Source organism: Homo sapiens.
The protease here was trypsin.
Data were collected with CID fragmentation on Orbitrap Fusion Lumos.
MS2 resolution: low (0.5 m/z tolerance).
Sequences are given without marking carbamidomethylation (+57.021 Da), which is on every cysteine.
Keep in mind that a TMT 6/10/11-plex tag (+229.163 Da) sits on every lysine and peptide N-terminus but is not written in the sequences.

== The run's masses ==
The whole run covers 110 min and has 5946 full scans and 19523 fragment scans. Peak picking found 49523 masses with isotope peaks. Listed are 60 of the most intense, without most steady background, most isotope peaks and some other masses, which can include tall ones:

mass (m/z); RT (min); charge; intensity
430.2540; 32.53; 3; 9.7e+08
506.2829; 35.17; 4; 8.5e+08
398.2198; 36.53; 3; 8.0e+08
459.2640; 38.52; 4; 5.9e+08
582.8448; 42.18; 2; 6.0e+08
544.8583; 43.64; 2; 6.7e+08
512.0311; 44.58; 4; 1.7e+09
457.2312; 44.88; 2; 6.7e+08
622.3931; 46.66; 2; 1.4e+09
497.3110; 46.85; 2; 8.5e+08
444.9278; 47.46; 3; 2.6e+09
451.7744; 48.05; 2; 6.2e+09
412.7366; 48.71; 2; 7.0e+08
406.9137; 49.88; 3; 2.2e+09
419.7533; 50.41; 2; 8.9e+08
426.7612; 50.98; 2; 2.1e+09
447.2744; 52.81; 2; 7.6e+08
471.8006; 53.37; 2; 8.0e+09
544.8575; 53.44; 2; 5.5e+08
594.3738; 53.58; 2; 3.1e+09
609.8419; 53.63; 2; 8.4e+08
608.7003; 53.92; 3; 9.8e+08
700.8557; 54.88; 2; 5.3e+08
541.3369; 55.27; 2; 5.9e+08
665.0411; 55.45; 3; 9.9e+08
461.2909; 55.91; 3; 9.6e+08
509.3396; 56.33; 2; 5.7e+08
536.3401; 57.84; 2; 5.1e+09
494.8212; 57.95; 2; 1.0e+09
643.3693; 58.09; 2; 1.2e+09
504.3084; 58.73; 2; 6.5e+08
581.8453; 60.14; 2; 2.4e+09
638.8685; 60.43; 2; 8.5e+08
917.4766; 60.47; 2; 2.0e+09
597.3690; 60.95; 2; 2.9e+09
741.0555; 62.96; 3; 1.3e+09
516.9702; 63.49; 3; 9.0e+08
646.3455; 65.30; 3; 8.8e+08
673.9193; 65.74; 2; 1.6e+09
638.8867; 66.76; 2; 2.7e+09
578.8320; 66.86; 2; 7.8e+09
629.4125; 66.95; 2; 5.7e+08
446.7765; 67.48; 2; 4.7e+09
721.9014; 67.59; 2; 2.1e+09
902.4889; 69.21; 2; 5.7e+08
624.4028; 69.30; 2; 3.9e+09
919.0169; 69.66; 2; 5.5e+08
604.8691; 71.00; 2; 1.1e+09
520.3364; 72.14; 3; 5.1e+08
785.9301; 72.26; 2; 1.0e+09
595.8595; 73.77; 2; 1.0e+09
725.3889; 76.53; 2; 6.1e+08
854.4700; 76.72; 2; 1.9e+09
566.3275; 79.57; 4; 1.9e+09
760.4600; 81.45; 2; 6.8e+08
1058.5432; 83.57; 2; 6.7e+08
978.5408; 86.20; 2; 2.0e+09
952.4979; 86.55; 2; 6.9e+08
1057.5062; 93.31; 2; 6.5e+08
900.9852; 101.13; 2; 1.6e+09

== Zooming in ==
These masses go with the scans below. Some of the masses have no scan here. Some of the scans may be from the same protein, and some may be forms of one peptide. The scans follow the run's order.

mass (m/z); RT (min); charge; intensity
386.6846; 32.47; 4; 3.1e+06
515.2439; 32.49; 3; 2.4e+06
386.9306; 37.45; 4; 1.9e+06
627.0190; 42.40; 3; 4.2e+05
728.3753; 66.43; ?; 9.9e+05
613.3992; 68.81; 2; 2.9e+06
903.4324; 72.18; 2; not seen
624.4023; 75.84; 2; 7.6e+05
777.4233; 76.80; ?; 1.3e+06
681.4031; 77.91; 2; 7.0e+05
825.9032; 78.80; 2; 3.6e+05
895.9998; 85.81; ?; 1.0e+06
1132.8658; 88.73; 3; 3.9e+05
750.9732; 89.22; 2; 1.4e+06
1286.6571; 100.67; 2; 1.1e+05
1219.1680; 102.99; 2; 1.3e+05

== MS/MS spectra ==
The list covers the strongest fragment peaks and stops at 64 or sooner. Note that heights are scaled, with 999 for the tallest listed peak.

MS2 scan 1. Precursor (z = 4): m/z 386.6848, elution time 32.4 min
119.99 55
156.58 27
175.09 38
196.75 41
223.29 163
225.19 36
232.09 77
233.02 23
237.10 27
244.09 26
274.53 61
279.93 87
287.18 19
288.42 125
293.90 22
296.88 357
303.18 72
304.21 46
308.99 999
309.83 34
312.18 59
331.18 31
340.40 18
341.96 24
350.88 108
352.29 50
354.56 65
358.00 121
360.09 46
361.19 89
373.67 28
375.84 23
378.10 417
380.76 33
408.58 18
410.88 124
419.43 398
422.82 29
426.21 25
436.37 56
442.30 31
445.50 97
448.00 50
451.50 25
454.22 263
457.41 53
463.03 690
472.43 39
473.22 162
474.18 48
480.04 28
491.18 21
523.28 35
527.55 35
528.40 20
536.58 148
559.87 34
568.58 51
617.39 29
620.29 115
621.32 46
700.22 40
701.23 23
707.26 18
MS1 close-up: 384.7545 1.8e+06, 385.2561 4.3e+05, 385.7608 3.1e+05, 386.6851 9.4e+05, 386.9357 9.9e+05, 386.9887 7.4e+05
Interpretation: GWFSHNCNHR (0.99)
Source protein: Scavenger receptor cysteine-rich domain-containing protein DMBT1 (DMBT1, Q9UGM3)
Explained peaks:
119.99 55 immonium F
156.58 27 ?
175.09 38 y1
196.75 41 ?
223.29 163 ?
225.19 36 ?
232.09 77 ?
233.02 23 ?
237.10 27 ?
244.09 26 ?
274.53 61 ?
279.93 87 y6+++
287.18 19 b1
288.42 125 ?
293.90 22 ?
296.88 357 ?
303.18 72 ?
304.21 46 ?
308.99 999 y7+++
309.83 34 ?
312.18 59 y2
331.18 31 ?
340.40 18 ?
341.96 24 ?
350.88 108 y5++
352.29 50 ?
354.56 65 ?
358.00 121 y8+++
360.09 46 ?
361.19 89 ?
373.67 28 ?
375.84 23 ?
378.10 417 ?
380.76 33 ?
408.58 18 ?
410.88 124 ?
419.43 398 y6++
422.82 29 ?
426.21 25 y3
436.37 56 ?
442.30 31 ?
445.50 97 ?
448.00 50 ?
451.50 25 ?
454.22 263 ?
457.41 53 ?
463.03 690 y7++
472.43 39 ?
473.22 162 b2
474.18 48 b2 13C
480.04 28 ?
491.18 21 ?
523.28 35 ?
527.55 35 ?
528.40 20 ?
536.58 148 y8++
559.87 34 ?
568.58 51 ?
617.39 29 ?
620.29 115 b3
621.32 46 b3 13C
700.22 40 y5
701.23 23 y5 13C
707.26 18 b4

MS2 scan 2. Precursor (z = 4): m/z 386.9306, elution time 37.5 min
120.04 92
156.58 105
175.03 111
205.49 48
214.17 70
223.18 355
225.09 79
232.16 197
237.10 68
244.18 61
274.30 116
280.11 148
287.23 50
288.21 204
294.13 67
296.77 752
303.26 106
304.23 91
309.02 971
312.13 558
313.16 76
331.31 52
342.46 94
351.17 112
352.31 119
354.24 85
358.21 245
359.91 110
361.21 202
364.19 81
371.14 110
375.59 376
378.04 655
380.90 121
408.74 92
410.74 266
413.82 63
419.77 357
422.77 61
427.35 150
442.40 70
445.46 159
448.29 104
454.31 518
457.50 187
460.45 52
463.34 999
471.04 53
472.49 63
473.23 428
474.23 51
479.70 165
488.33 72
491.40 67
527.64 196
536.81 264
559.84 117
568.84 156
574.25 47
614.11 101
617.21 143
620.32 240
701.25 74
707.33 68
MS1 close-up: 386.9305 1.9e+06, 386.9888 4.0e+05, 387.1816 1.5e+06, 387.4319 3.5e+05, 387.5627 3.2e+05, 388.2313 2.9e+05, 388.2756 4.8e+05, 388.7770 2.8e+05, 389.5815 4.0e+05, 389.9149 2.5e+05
Relative to scan 1, this peptide measures about 0.98 Da heavier. Recurring here: that scan's b3, b4, y1, y2, y5++, y6++, y7++ and y8++.
Interpretation: GWFSHNCN(+0.98)HR (0.99)
Source protein: Scavenger receptor cysteine-rich domain-containing protein DMBT1 (DMBT1, Q9UGM3)
Explained peaks:
120.04 92 immonium F
156.58 105 y2++
175.03 111 y1
205.49 48 ?
214.17 70 y3++
223.18 355 ?
225.09 79 ?
232.16 197 ?
237.10 68 ?
244.18 61 ?
274.30 116 ?
280.11 148 ?
287.23 50 b1
288.21 204 ?
294.13 67 ?
296.77 752 ?
303.26 106 ?
304.23 91 ?
309.02 971 ?
312.13 558 y2
313.16 76 ?
331.31 52 ?
342.46 94 ?
351.17 112 y5++
352.31 119 ?
354.24 85 ?
358.21 245 ?
359.91 110 ?
361.21 202 ?
364.19 81 ?
371.14 110 ?
375.59 376 ?
378.04 655 ?
380.90 121 ?
408.74 92 ?
410.74 266 ?
413.82 63 ?
419.77 357 y6++
422.77 61 b5++
427.35 150 y3
442.40 70 ?
445.46 159 ?
448.29 104 ?
454.31 518 ?
457.50 187 ?
460.45 52 ?
463.34 999 y7++
471.04 53 ?
472.49 63 ?
473.23 428 b2
474.23 51 b2 13C
479.70 165 b6++
488.33 72 ?
491.40 67 ?
527.64 196 ?
536.81 264 y8++
559.84 117 b7++
568.84 156 ?
574.25 47 ?
614.11 101 ?
617.21 143 b8++
620.32 240 b3
701.25 74 y5
707.33 68 b4

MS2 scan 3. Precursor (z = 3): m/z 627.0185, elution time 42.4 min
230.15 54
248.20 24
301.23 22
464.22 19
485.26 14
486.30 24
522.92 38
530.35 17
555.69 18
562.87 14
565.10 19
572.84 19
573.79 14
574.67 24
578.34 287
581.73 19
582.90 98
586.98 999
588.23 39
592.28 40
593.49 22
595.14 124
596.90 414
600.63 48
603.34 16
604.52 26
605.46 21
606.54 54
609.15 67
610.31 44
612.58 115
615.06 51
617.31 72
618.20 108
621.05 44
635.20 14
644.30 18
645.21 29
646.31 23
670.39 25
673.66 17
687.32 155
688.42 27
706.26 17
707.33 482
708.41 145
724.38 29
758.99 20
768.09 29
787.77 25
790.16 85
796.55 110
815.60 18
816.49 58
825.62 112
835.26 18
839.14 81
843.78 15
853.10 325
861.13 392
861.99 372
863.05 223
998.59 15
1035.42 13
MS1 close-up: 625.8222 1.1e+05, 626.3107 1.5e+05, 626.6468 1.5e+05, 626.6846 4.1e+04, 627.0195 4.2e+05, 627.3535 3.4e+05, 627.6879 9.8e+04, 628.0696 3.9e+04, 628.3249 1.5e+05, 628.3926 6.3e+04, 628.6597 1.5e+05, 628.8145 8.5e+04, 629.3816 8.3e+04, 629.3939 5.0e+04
Interpretation: AYQDQKPGTSGLR (0.99)
Source protein: Phosphoglucomutase-1 (PGM1, P36871)
Explained peaks:
230.15 54 ?
248.20 24 ?
301.23 22 b1
464.22 19 ?
485.26 14 ?
486.30 24 ?
522.92 38 y8++
530.35 17 ?
555.69 18 ?
562.87 14 ?
565.10 19 ?
572.84 19 ?
573.79 14 ?
574.67 24 ?
578.34 287 y9-NH3++ or y9-H2O++
581.73 19 ?
582.90 98 ?
586.98 999 y9++
588.23 39 ?
592.28 40 b3
593.49 22 ?
595.14 124 ?
596.90 414 b6++
600.63 48 ?
603.34 16 ?
604.52 26 ?
605.46 21 ?
606.54 54 ?
609.15 67 ?
610.31 44 ?
612.58 115 ?
615.06 51 ?
617.31 72 ?
618.20 108 ?
621.05 44 ?
635.20 14 ?
644.30 18 ?
645.21 29 ?
646.31 23 ?
670.39 25 y7-NH3
673.66 17 ?
687.32 155 y7
688.42 27 y7 13C
706.26 17 ?
707.33 482 b4
708.41 145 ?
724.38 29 b9++
758.99 20 ?
768.09 29 b10++
787.77 25 ?
790.16 85 y12++
796.55 110 b11++
815.60 18 ?
816.49 58 ?
825.62 112 ?
835.26 18 ?
839.14 81 ?
843.78 15 ?
853.10 325 b12++
861.13 392 ?
861.99 372 ?
863.05 223 ?
998.59 15 ?
1035.42 13 ?

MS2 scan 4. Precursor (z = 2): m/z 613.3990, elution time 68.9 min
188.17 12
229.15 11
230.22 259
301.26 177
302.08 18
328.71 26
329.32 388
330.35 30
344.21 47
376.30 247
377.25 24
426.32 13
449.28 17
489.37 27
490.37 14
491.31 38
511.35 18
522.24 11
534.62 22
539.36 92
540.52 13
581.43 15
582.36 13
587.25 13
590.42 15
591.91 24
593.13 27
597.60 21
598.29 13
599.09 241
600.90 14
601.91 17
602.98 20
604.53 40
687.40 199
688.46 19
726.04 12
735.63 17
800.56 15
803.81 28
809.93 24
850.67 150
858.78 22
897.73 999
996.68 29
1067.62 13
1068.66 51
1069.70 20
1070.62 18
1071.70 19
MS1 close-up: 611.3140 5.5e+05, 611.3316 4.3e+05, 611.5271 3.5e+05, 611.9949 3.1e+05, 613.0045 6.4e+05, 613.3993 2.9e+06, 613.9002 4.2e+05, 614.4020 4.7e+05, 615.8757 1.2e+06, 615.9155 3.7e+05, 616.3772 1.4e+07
Interpretation: VPLPVDK (0.99)
Source protein: Secretoglobin family 3A member 2 (SCGB3A2, Q96PL1)
Explained peaks:
188.17 12 ?
229.15 11 ?
230.22 259 ?
301.26 177 a1
302.08 18 ?
328.71 26 ?
329.32 388 b1
330.35 30 ?
344.21 47 y4++
376.30 247 y1
377.25 24 y1 13C
426.32 13 ?
449.28 17 ?
489.37 27 ?
490.37 14 ?
491.31 38 y2
511.35 18 ?
522.24 11 ?
534.62 22 ?
539.36 92 b3
540.52 13 b3 13C
581.43 15 ?
582.36 13 ?
587.25 13 ?
590.42 15 y3
591.91 24 ?
593.13 27 ?
597.60 21 ?
598.29 13 ?
599.09 241 ?
600.90 14 ?
601.91 17 ?
602.98 20 ?
604.53 40 precursor-H2O++
687.40 199 y4
688.46 19 y4 13C
726.04 12 ?
735.63 17 ?
800.56 15 ?
803.81 28 ?
809.93 24 ?
850.67 150 b6
858.78 22 ?
897.73 999 y6
996.68 29 ?
1067.62 13 ?
1068.66 51 ?
1069.70 20 ?
1070.62 18 ?
1071.70 19 ?

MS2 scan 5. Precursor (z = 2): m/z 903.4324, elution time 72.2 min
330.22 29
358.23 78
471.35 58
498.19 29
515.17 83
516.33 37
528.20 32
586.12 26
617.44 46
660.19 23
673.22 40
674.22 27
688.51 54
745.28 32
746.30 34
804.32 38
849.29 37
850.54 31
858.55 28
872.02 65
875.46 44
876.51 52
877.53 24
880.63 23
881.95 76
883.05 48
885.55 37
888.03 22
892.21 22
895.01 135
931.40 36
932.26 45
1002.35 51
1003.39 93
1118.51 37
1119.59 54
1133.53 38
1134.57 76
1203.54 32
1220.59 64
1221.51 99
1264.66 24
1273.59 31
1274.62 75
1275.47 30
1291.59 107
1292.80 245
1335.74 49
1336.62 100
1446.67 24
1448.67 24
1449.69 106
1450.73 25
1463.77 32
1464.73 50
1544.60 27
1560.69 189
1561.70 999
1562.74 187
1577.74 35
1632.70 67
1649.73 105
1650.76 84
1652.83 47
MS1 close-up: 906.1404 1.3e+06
Interpretation: QLGCGWAMSAPGN(+0.98)AR (0.95)
Source protein: Scavenger receptor cysteine-rich domain-containing protein DMBT1 (DMBT1, Q9UGM3)
Explained peaks:
330.22 29 a1
358.23 78 b1
471.35 58 b2
498.19 29 y5-NH3
515.17 83 y5
516.33 37 y5 13C
528.20 32 b3
586.12 26 ?
617.44 46 ?
660.19 23 ?
673.22 40 y7
674.22 27 ?
688.51 54 b4
745.28 32 b5
746.30 34 ?
804.32 38 y8
849.29 37 ?
850.54 31 ?
858.55 28 ?
872.02 65 ?
875.46 44 y9
876.51 52 ?
877.53 24 ?
880.63 23 ?
881.95 76 ?
883.05 48 ?
885.55 37 ?
888.03 22 ?
892.21 22 ?
895.01 135 ?
931.40 36 b6
932.26 45 ?
1002.35 51 b7
1003.39 93 ?
1118.51 37 y11
1119.59 54 ?
1133.53 38 b8
1134.57 76 ?
1203.54 32 b9-NH3
1220.59 64 b9
1221.51 99 ?
1264.66 24 ?
1273.59 31 b10-H2O
1274.62 75 b10-NH3
1275.47 30 b10-NH3 13C
1291.59 107 b10
1292.80 245 ?
1335.74 49 ?
1336.62 100 ?
1446.67 24 ?
1448.67 24 y14
1449.69 106 ?
1450.73 25 ?
1463.77 32 ?
1464.73 50 ?
1544.60 27 ?
1560.69 189 b13
1561.70 999 ?
1562.74 187 ?
1577.74 35 ?
1632.70 67 ?
1649.73 105 ?
1650.76 84 ?
1652.83 47 ?

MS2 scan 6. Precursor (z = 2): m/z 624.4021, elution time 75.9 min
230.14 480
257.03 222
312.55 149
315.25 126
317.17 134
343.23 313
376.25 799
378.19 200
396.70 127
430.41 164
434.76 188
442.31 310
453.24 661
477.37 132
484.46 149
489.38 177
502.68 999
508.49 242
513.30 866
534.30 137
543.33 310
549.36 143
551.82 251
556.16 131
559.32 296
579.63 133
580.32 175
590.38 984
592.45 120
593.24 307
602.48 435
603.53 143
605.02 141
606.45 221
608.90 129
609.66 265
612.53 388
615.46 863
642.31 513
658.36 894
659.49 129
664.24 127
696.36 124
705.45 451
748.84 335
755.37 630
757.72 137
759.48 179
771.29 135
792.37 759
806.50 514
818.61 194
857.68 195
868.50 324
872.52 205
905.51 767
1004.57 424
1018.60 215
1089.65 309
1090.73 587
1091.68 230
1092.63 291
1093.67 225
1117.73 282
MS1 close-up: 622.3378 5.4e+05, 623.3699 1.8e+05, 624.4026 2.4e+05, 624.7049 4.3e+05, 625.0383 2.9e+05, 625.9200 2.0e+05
Interpretation: LVTDLTK (0.80); else none of these (0.20)
Source protein: Albumin (ALB, P02768), if the peptide is right
Explained peaks:
230.14 480 ?
257.03 222 ?
312.55 149 ?
315.25 126 a1
317.17 134 ?
343.23 313 b1
376.25 799 y1
378.19 200 ?
396.70 127 ?
430.41 164 ?
434.76 188 ?
442.31 310 b2
453.24 661 y6++
477.37 132 y2
484.46 149 ?
489.38 177 ?
502.68 999 ?
508.49 242 ?
513.30 866 ?
534.30 137 ?
543.33 310 b3
549.36 143 ?
551.82 251 ?
556.16 131 ?
559.32 296 ?
579.63 133 ?
580.32 175 ?
590.38 984 y3
592.45 120 ?
593.24 307 ?
602.48 435 ?
603.53 143 ?
605.02 141 ?
606.45 221 ?
608.90 129 ?
609.66 265 ?
612.53 388 ?
615.46 863 precursor-H2O++
642.31 513 ?
658.36 894 b4
659.49 129 b4 13C
664.24 127 ?
696.36 124 ?
705.45 451 y4
748.84 335 ?
755.37 630 ?
757.72 137 ?
759.48 179 ?
771.29 135 ?
792.37 759 ?
806.50 514 y5
818.61 194 ?
857.68 195 ?
868.50 324 ?
872.52 205 b6
905.51 767 y6
1004.57 424 ?
1018.60 215 ?
1089.65 309 ?
1090.73 587 ?
1091.68 230 ?
1092.63 291 ?
1093.67 225 ?
1117.73 282 ?

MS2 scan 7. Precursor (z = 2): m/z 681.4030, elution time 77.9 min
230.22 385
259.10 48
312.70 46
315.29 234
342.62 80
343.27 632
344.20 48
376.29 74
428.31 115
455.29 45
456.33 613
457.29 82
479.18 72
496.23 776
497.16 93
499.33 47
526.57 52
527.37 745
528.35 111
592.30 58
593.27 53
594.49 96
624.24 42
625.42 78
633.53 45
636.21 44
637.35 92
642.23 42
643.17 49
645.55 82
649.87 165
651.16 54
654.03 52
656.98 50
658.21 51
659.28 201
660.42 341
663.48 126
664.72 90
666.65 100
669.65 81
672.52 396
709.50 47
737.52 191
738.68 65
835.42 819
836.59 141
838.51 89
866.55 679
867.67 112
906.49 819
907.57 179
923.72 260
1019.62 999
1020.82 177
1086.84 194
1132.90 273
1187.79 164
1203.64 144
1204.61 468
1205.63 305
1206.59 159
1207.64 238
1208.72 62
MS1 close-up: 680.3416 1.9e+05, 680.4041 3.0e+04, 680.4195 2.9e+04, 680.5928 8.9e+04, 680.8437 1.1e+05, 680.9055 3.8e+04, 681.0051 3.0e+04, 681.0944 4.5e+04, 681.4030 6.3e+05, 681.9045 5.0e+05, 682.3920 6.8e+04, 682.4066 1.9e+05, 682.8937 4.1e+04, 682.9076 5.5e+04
Interpretation: LIAPLEGYTR (0.99)
Source protein: Voltage-gated chloride channel TMC4 (TMC4, Q7Z404)
Explained peaks:
230.22 385 ?
259.10 48 y2-NH3
312.70 46 ?
315.29 234 a1
342.62 80 ?
343.27 632 b1
344.20 48 ?
376.29 74 ?
428.31 115 a2
455.29 45 ?
456.33 613 b2
457.29 82 b2 13C
479.18 72 y4-NH3
496.23 776 y4
497.16 93 y4 13C
499.33 47 a3
526.57 52 ?
527.37 745 b3
528.35 111 b3 13C
592.30 58 ?
593.27 53 ?
594.49 96 ?
624.24 42 ?
625.42 78 y5
633.53 45 ?
636.21 44 ?
637.35 92 ?
642.23 42 ?
643.17 49 ?
645.55 82 ?
649.87 165 ?
651.16 54 ?
654.03 52 ?
656.98 50 ?
658.21 51 ?
659.28 201 ?
660.42 341 ?
663.48 126 ?
664.72 90 ?
666.65 100 ?
669.65 81 ?
672.52 396 precursor-H2O++
709.50 47 a5
737.52 191 b5
738.68 65 b5 13C
835.42 819 y7
836.59 141 y7 13C
838.51 89 ?
866.55 679 b6
867.67 112 b6 13C
906.49 819 y8
907.57 179 y8 13C
923.72 260 b7
1019.62 999 y9
1020.82 177 y9 13C
1086.84 194 ?
1132.90 273 ?
1187.79 164 b9
1203.64 144 ?
1204.61 468 ?
1205.63 305 ?
1206.59 159 ?
1207.64 238 ?
1208.72 62 ?

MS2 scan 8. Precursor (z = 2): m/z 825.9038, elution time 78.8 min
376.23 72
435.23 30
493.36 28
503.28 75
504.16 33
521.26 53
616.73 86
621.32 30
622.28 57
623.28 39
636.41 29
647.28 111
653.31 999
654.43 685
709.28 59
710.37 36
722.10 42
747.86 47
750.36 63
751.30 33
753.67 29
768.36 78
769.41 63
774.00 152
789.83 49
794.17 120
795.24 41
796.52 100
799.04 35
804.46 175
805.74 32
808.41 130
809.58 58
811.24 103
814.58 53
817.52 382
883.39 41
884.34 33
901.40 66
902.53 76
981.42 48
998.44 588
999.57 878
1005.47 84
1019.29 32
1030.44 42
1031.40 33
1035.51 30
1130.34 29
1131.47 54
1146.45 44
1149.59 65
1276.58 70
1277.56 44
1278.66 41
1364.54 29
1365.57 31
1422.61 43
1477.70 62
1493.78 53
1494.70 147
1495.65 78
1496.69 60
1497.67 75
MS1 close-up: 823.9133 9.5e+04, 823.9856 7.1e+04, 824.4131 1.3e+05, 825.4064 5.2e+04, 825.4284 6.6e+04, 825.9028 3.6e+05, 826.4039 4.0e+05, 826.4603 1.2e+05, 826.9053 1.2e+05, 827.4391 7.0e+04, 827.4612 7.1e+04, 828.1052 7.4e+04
Interpretation: GSFTSSSN(+0.98)FMSIR (0.99)
Source protein: Scavenger receptor cysteine-rich domain-containing protein DMBT1 (DMBT1, Q9UGM3)
Explained peaks:
376.23 72 ?
435.23 30 ?
493.36 28 a3
503.28 75 b3-H2O
504.16 33 b3-H2O 13C
521.26 53 b3
616.73 86 ?
621.32 30 ?
622.28 57 b4
623.28 39 ?
636.41 29 ?
647.28 111 ?
653.31 999 y5
654.43 685 ?
709.28 59 b5
710.37 36 b5 13C
722.10 42 ?
747.86 47 ?
750.36 63 y6-H2O
751.30 33 ?
753.67 29 ?
768.36 78 ?
769.41 63 ?
774.00 152 ?
789.83 49 ?
794.17 120 ?
795.24 41 ?
796.52 100 b6
799.04 35 ?
804.46 175 ?
805.74 32 ?
808.41 130 ?
809.58 58 ?
811.24 103 ?
814.58 53 ?
817.52 382 ?
883.39 41 b7
884.34 33 ?
901.40 66 ?
902.53 76 ?
981.42 48 b8-NH3
998.44 588 b8
999.57 878 ?
1005.47 84 ?
1019.29 32 ?
1030.44 42 ?
1031.40 33 ?
1035.51 30 ?
1130.34 29 ?
1131.47 54 ?
1146.45 44 ?
1149.59 65 ?
1276.58 70 b10
1277.56 44 ?
1278.66 41 ?
1364.54 29 y12
1365.57 31 y12 13C
1422.61 43 ?
1477.70 62 ?
1493.78 53 ?
1494.70 147 ?
1495.65 78 ?
1496.69 60 ?
1497.67 75 ?

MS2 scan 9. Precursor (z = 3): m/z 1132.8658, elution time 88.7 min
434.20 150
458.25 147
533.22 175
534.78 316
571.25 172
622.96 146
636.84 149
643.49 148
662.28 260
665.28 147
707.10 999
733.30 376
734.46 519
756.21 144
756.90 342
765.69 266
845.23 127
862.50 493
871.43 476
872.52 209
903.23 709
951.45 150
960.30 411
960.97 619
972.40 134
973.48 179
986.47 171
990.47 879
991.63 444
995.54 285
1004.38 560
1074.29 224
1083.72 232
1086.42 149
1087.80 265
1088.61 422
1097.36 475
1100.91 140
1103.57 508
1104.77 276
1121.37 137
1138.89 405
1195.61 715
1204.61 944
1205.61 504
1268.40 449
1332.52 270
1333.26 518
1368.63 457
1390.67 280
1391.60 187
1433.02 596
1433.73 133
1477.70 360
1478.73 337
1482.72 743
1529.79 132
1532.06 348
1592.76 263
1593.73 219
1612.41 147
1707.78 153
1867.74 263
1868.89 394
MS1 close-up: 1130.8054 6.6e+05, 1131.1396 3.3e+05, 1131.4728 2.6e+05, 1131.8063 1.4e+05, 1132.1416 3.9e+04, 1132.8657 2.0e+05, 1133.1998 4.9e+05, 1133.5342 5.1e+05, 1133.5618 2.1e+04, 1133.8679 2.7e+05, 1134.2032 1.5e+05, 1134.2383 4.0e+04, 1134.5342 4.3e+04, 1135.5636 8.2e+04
Interpretation: VEIYHGGTWGTVCDDSWTIQEAEVVCR (0.99)
Source protein: Scavenger receptor cysteine-rich domain-containing protein DMBT1 (DMBT1, Q9UGM3)
Explained peaks:
434.20 150 y3
458.25 147 b2
533.22 175 y4
534.78 316 ?
571.25 172 b3
622.96 146 ?
636.84 149 b9++
643.49 148 ?
662.28 260 y5
665.28 147 b10++
707.10 999 ?
733.30 376 y6
734.46 519 b4
756.21 144 ?
756.90 342 ?
765.69 266 b12++
845.23 127 ?
862.50 493 y7
871.43 476 b5
872.52 209 b5 13C
903.23 709 b14++
951.45 150 b15-H2O++
960.30 411 b15++
960.97 619 ?
972.40 134 y8-H2O
973.48 179 y8-NH3
986.47 171 ?
990.47 879 y8
991.63 444 y8 13C
995.54 285 ?
1004.38 560 b16++
1074.29 224 ?
1083.72 232 ?
1086.42 149 ?
1087.80 265 ?
1088.61 422 ?
1097.36 475 b17++
1100.91 140 ?
1103.57 508 y9
1104.77 276 y9 13C
1121.37 137 ?
1138.89 405 ?
1195.61 715 ?
1204.61 944 y10
1205.61 504 y10 13C
1268.40 449 b20++
1332.52 270 b21++ or y23++
1333.26 518 ?
1368.63 457 b22++
1390.67 280 y11
1391.60 187 y11 13C
1433.02 596 b23++
1433.73 133 ?
1477.70 360 y12
1478.73 337 y12 13C
1482.72 743 ?
1529.79 132 b12
1532.06 348 b25++
1592.76 263 y13
1593.73 219 y13 13C
1612.41 147 ?
1707.78 153 y14
1867.74 263 y15
1868.89 394 ?

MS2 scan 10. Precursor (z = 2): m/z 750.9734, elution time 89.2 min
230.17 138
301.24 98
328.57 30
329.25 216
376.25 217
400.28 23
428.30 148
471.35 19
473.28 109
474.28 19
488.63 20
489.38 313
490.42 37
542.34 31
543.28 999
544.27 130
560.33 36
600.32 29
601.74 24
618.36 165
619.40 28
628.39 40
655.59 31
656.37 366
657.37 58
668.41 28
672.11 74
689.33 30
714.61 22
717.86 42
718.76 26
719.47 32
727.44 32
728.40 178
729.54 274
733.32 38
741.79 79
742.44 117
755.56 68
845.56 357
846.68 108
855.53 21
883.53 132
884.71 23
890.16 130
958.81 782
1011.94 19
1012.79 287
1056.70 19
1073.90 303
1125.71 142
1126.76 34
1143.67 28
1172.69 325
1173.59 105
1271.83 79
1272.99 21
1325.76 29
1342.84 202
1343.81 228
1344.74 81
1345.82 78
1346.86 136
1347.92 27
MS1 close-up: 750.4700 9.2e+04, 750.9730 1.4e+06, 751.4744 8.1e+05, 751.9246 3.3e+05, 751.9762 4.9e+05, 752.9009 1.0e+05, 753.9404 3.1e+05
Interpretation: VVDIVQELK (0.99)
Source protein: Pyridoxal kinase (PDXK, O00764)
Explained peaks:
230.17 138 ?
301.24 98 a1
328.57 30 ?
329.25 216 b1
376.25 217 y1
400.28 23 a2
428.30 148 b2
471.35 19 y2-H2O
473.28 109 ?
474.28 19 ?
488.63 20 ?
489.38 313 y2
490.42 37 y2 13C
542.34 31 ?
543.28 999 b3
544.27 130 b3 13C
560.33 36 ?
600.32 29 y3-H2O
601.74 24 ?
618.36 165 y3
619.40 28 y3 13C
628.39 40 a4
655.59 31 ?
656.37 366 b4
657.37 58 b4 13C
668.41 28 ?
672.11 74 ?
689.33 30 ?
714.61 22 ?
717.86 42 ?
718.76 26 ?
719.47 32 ?
727.44 32 a5
728.40 178 y4-H2O
729.54 274 ?
733.32 38 ?
741.79 79 ?
742.44 117 ?
755.56 68 b5
845.56 357 y5
846.68 108 y5 13C
855.53 21 a6
883.53 132 b6
884.71 23 b6 13C
890.16 130 ?
958.81 782 y6
1011.94 19 ?
1012.79 287 ?
1056.70 19 y7-NH3
1073.90 303 ?
1125.71 142 b8
1126.76 34 b8 13C
1143.67 28 ?
1172.69 325 y8
1173.59 105 y8 13C
1271.83 79 ?
1272.99 21 ?
1325.76 29 ?
1342.84 202 ?
1343.81 228 ?
1344.74 81 ?
1345.82 78 ?
1346.86 136 ?
1347.92 27 ?

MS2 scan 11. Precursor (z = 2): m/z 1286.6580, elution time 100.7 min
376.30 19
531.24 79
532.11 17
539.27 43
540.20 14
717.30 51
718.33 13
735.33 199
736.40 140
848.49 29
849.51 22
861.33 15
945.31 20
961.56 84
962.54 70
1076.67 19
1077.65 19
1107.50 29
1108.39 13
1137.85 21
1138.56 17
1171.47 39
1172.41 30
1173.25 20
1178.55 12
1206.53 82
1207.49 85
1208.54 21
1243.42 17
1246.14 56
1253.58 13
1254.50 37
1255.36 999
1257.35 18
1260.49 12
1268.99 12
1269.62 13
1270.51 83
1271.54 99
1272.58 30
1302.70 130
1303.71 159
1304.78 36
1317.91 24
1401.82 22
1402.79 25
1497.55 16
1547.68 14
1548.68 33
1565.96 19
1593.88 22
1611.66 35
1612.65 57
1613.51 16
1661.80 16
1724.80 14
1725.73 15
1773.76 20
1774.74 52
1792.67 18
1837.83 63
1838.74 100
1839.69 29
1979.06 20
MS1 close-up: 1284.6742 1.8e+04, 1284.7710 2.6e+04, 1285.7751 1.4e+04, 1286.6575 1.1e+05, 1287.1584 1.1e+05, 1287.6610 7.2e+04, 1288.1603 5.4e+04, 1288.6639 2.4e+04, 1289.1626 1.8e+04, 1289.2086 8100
Interpretation: WDGEGSM(+15.99)YVPEDLLPVYK (0.99)
Source protein: Pyridoxal kinase (PDXK, O00764)
Explained peaks:
376.30 19 y1
531.24 79 b2
532.11 17 b2 13C
539.27 43 y2
540.20 14 y2 13C
717.30 51 b4
718.33 13 ?
735.33 199 y4
736.40 140 ?
848.49 29 y5
849.51 22 ?
861.33 15 b6
945.31 20 ?
961.56 84 y6
962.54 70 ?
1076.67 19 y7
1077.65 19 ?
1107.50 29 ?
1108.39 13 ?
1137.85 21 ?
1138.56 17 ?
1171.47 39 b8
1172.41 30 b8 13C
1173.25 20 ?
1178.55 12 ?
1206.53 82 ?
1207.49 85 ?
1208.54 21 ?
1243.42 17 ?
1246.14 56 ?
1253.58 13 ?
1254.50 37 ?
1255.36 999 ?
1257.35 18 ?
1260.49 12 ?
1268.99 12 ?
1269.62 13 ?
1270.51 83 b9
1271.54 99 ?
1272.58 30 ?
1302.70 130 y9
1303.71 159 ?
1304.78 36 ?
1317.91 24 ?
1401.82 22 y10
1402.79 25 ?
1497.55 16 ?
1547.68 14 ?
1548.68 33 ?
1565.96 19 ?
1593.88 22 ?
1611.66 35 b12
1612.65 57 ?
1613.51 16 ?
1661.80 16 ?
1724.80 14 b13
1725.73 15 b13 13C
1773.76 20 ?
1774.74 52 ?
1792.67 18 ?
1837.83 63 b14
1838.74 100 ?
1839.69 29 ?
1979.06 20 ?

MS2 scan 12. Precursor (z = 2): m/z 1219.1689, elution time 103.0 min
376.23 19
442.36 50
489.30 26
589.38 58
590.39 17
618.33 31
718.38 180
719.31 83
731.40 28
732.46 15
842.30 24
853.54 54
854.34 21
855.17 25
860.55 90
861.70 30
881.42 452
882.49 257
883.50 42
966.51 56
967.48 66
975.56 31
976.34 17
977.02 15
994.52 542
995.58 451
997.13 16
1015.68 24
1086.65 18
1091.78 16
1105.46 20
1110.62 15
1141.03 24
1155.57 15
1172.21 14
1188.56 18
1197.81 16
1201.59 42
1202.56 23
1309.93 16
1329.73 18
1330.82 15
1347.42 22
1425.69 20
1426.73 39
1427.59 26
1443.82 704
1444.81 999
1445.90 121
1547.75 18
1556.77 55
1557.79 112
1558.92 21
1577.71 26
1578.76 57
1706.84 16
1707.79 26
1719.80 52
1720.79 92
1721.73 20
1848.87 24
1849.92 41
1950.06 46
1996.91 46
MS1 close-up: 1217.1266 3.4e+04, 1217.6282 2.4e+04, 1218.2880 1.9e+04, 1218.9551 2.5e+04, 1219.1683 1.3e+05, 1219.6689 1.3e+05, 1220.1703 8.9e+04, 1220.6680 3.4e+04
Interpretation: VLFEYIPQNEDELELK (0.99)
Source protein: CD2-associated protein (CD2AP, Q9Y5K6)
Explained peaks:
376.23 19 y1
442.36 50 b2
489.30 26 y2
589.38 58 b3
590.39 17 b3 13C
618.33 31 y3
718.38 180 b4
719.31 83 b4 13C
731.40 28 y4
732.46 15 y4 13C
842.30 24 ?
853.54 54 a5
854.34 21 ?
855.17 25 ?
860.55 90 y5 or y12++
861.70 30 ?
881.42 452 b5
882.49 257 b5 13C
883.50 42 ?
966.51 56 a6
967.48 66 ?
975.56 31 y6
976.34 17 ?
977.02 15 ?
994.52 542 b6
995.58 451 ?
997.13 16 ?
1015.68 24 ?
1086.65 18 ?
1091.78 16 ?
1105.46 20 ?
1110.62 15 ?
1141.03 24 ?
1155.57 15 ?
1172.21 14 ?
1188.56 18 ?
1197.81 16 ?
1201.59 42 ?
1202.56 23 ?
1309.93 16 ?
1329.73 18 ?
1330.82 15 ?
1347.42 22 ?
1425.69 20 y10-H2O
1426.73 39 y10-NH3
1427.59 26 y10-NH3 13C
1443.82 704 y10
1444.81 999 b10-H2O
1445.90 121 b10-H2O 13C
1547.75 18 ?
1556.77 55 y11
1557.79 112 ?
1558.92 21 ?
1577.71 26 b11
1578.76 57 ?
1706.84 16 b12
1707.79 26 ?
1719.80 52 y12
1720.79 92 ?
1721.73 20 ?
1848.87 24 y13
1849.92 41 ?
1950.06 46 ?
1996.91 46 ?

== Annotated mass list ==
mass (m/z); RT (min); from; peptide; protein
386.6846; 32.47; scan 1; GWFSHNCNHR; DMBT1
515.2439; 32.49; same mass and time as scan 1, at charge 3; GWFSHNCNHR; DMBT1
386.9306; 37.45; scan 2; GWFSHNCN(+0.98)HR; DMBT1
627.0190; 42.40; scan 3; AYQDQKPGTSGLR; PGM1
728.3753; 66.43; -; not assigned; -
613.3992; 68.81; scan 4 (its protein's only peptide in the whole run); VPLPVDK; SCGB3A2 (rests on one peptide)
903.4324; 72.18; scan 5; QLGCGWAMSAPGN(+0.98)AR; DMBT1
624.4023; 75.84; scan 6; LVTDLTK (uncertain); ALB, if the peptide is right
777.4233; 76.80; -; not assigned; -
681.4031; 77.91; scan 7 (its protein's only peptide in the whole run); LIAPLEGYTR; TMC4 (rests on one peptide)
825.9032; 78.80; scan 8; GSFTSSSN(+0.98)FMSIR; DMBT1
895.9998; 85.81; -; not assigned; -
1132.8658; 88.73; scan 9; VEIYHGGTWGTVCDDSWTIQEAEVVCR; DMBT1
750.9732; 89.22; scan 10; VVDIVQELK; PDXK
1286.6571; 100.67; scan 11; WDGEGSM(+15.99)YVPEDLLPVYK; PDXK
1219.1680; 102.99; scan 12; VLFEYIPQNEDELELK; CD2AP

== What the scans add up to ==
- Scans 1, 2, 5, 8 and 9: 4 peptides of Scavenger receptor cysteine-rich domain-containing protein DMBT1 (DMBT1, Q9UGM3). These scans cover residues 1033-1047, 1899-1925, 1969-1978 and 2086-2098 of its 2413 residues.
- Scans 10 and 11: 2 peptides of Pyridoxal kinase (PDXK, O00764). These scans cover residues 94-102 and 120-137 of its 312 residues.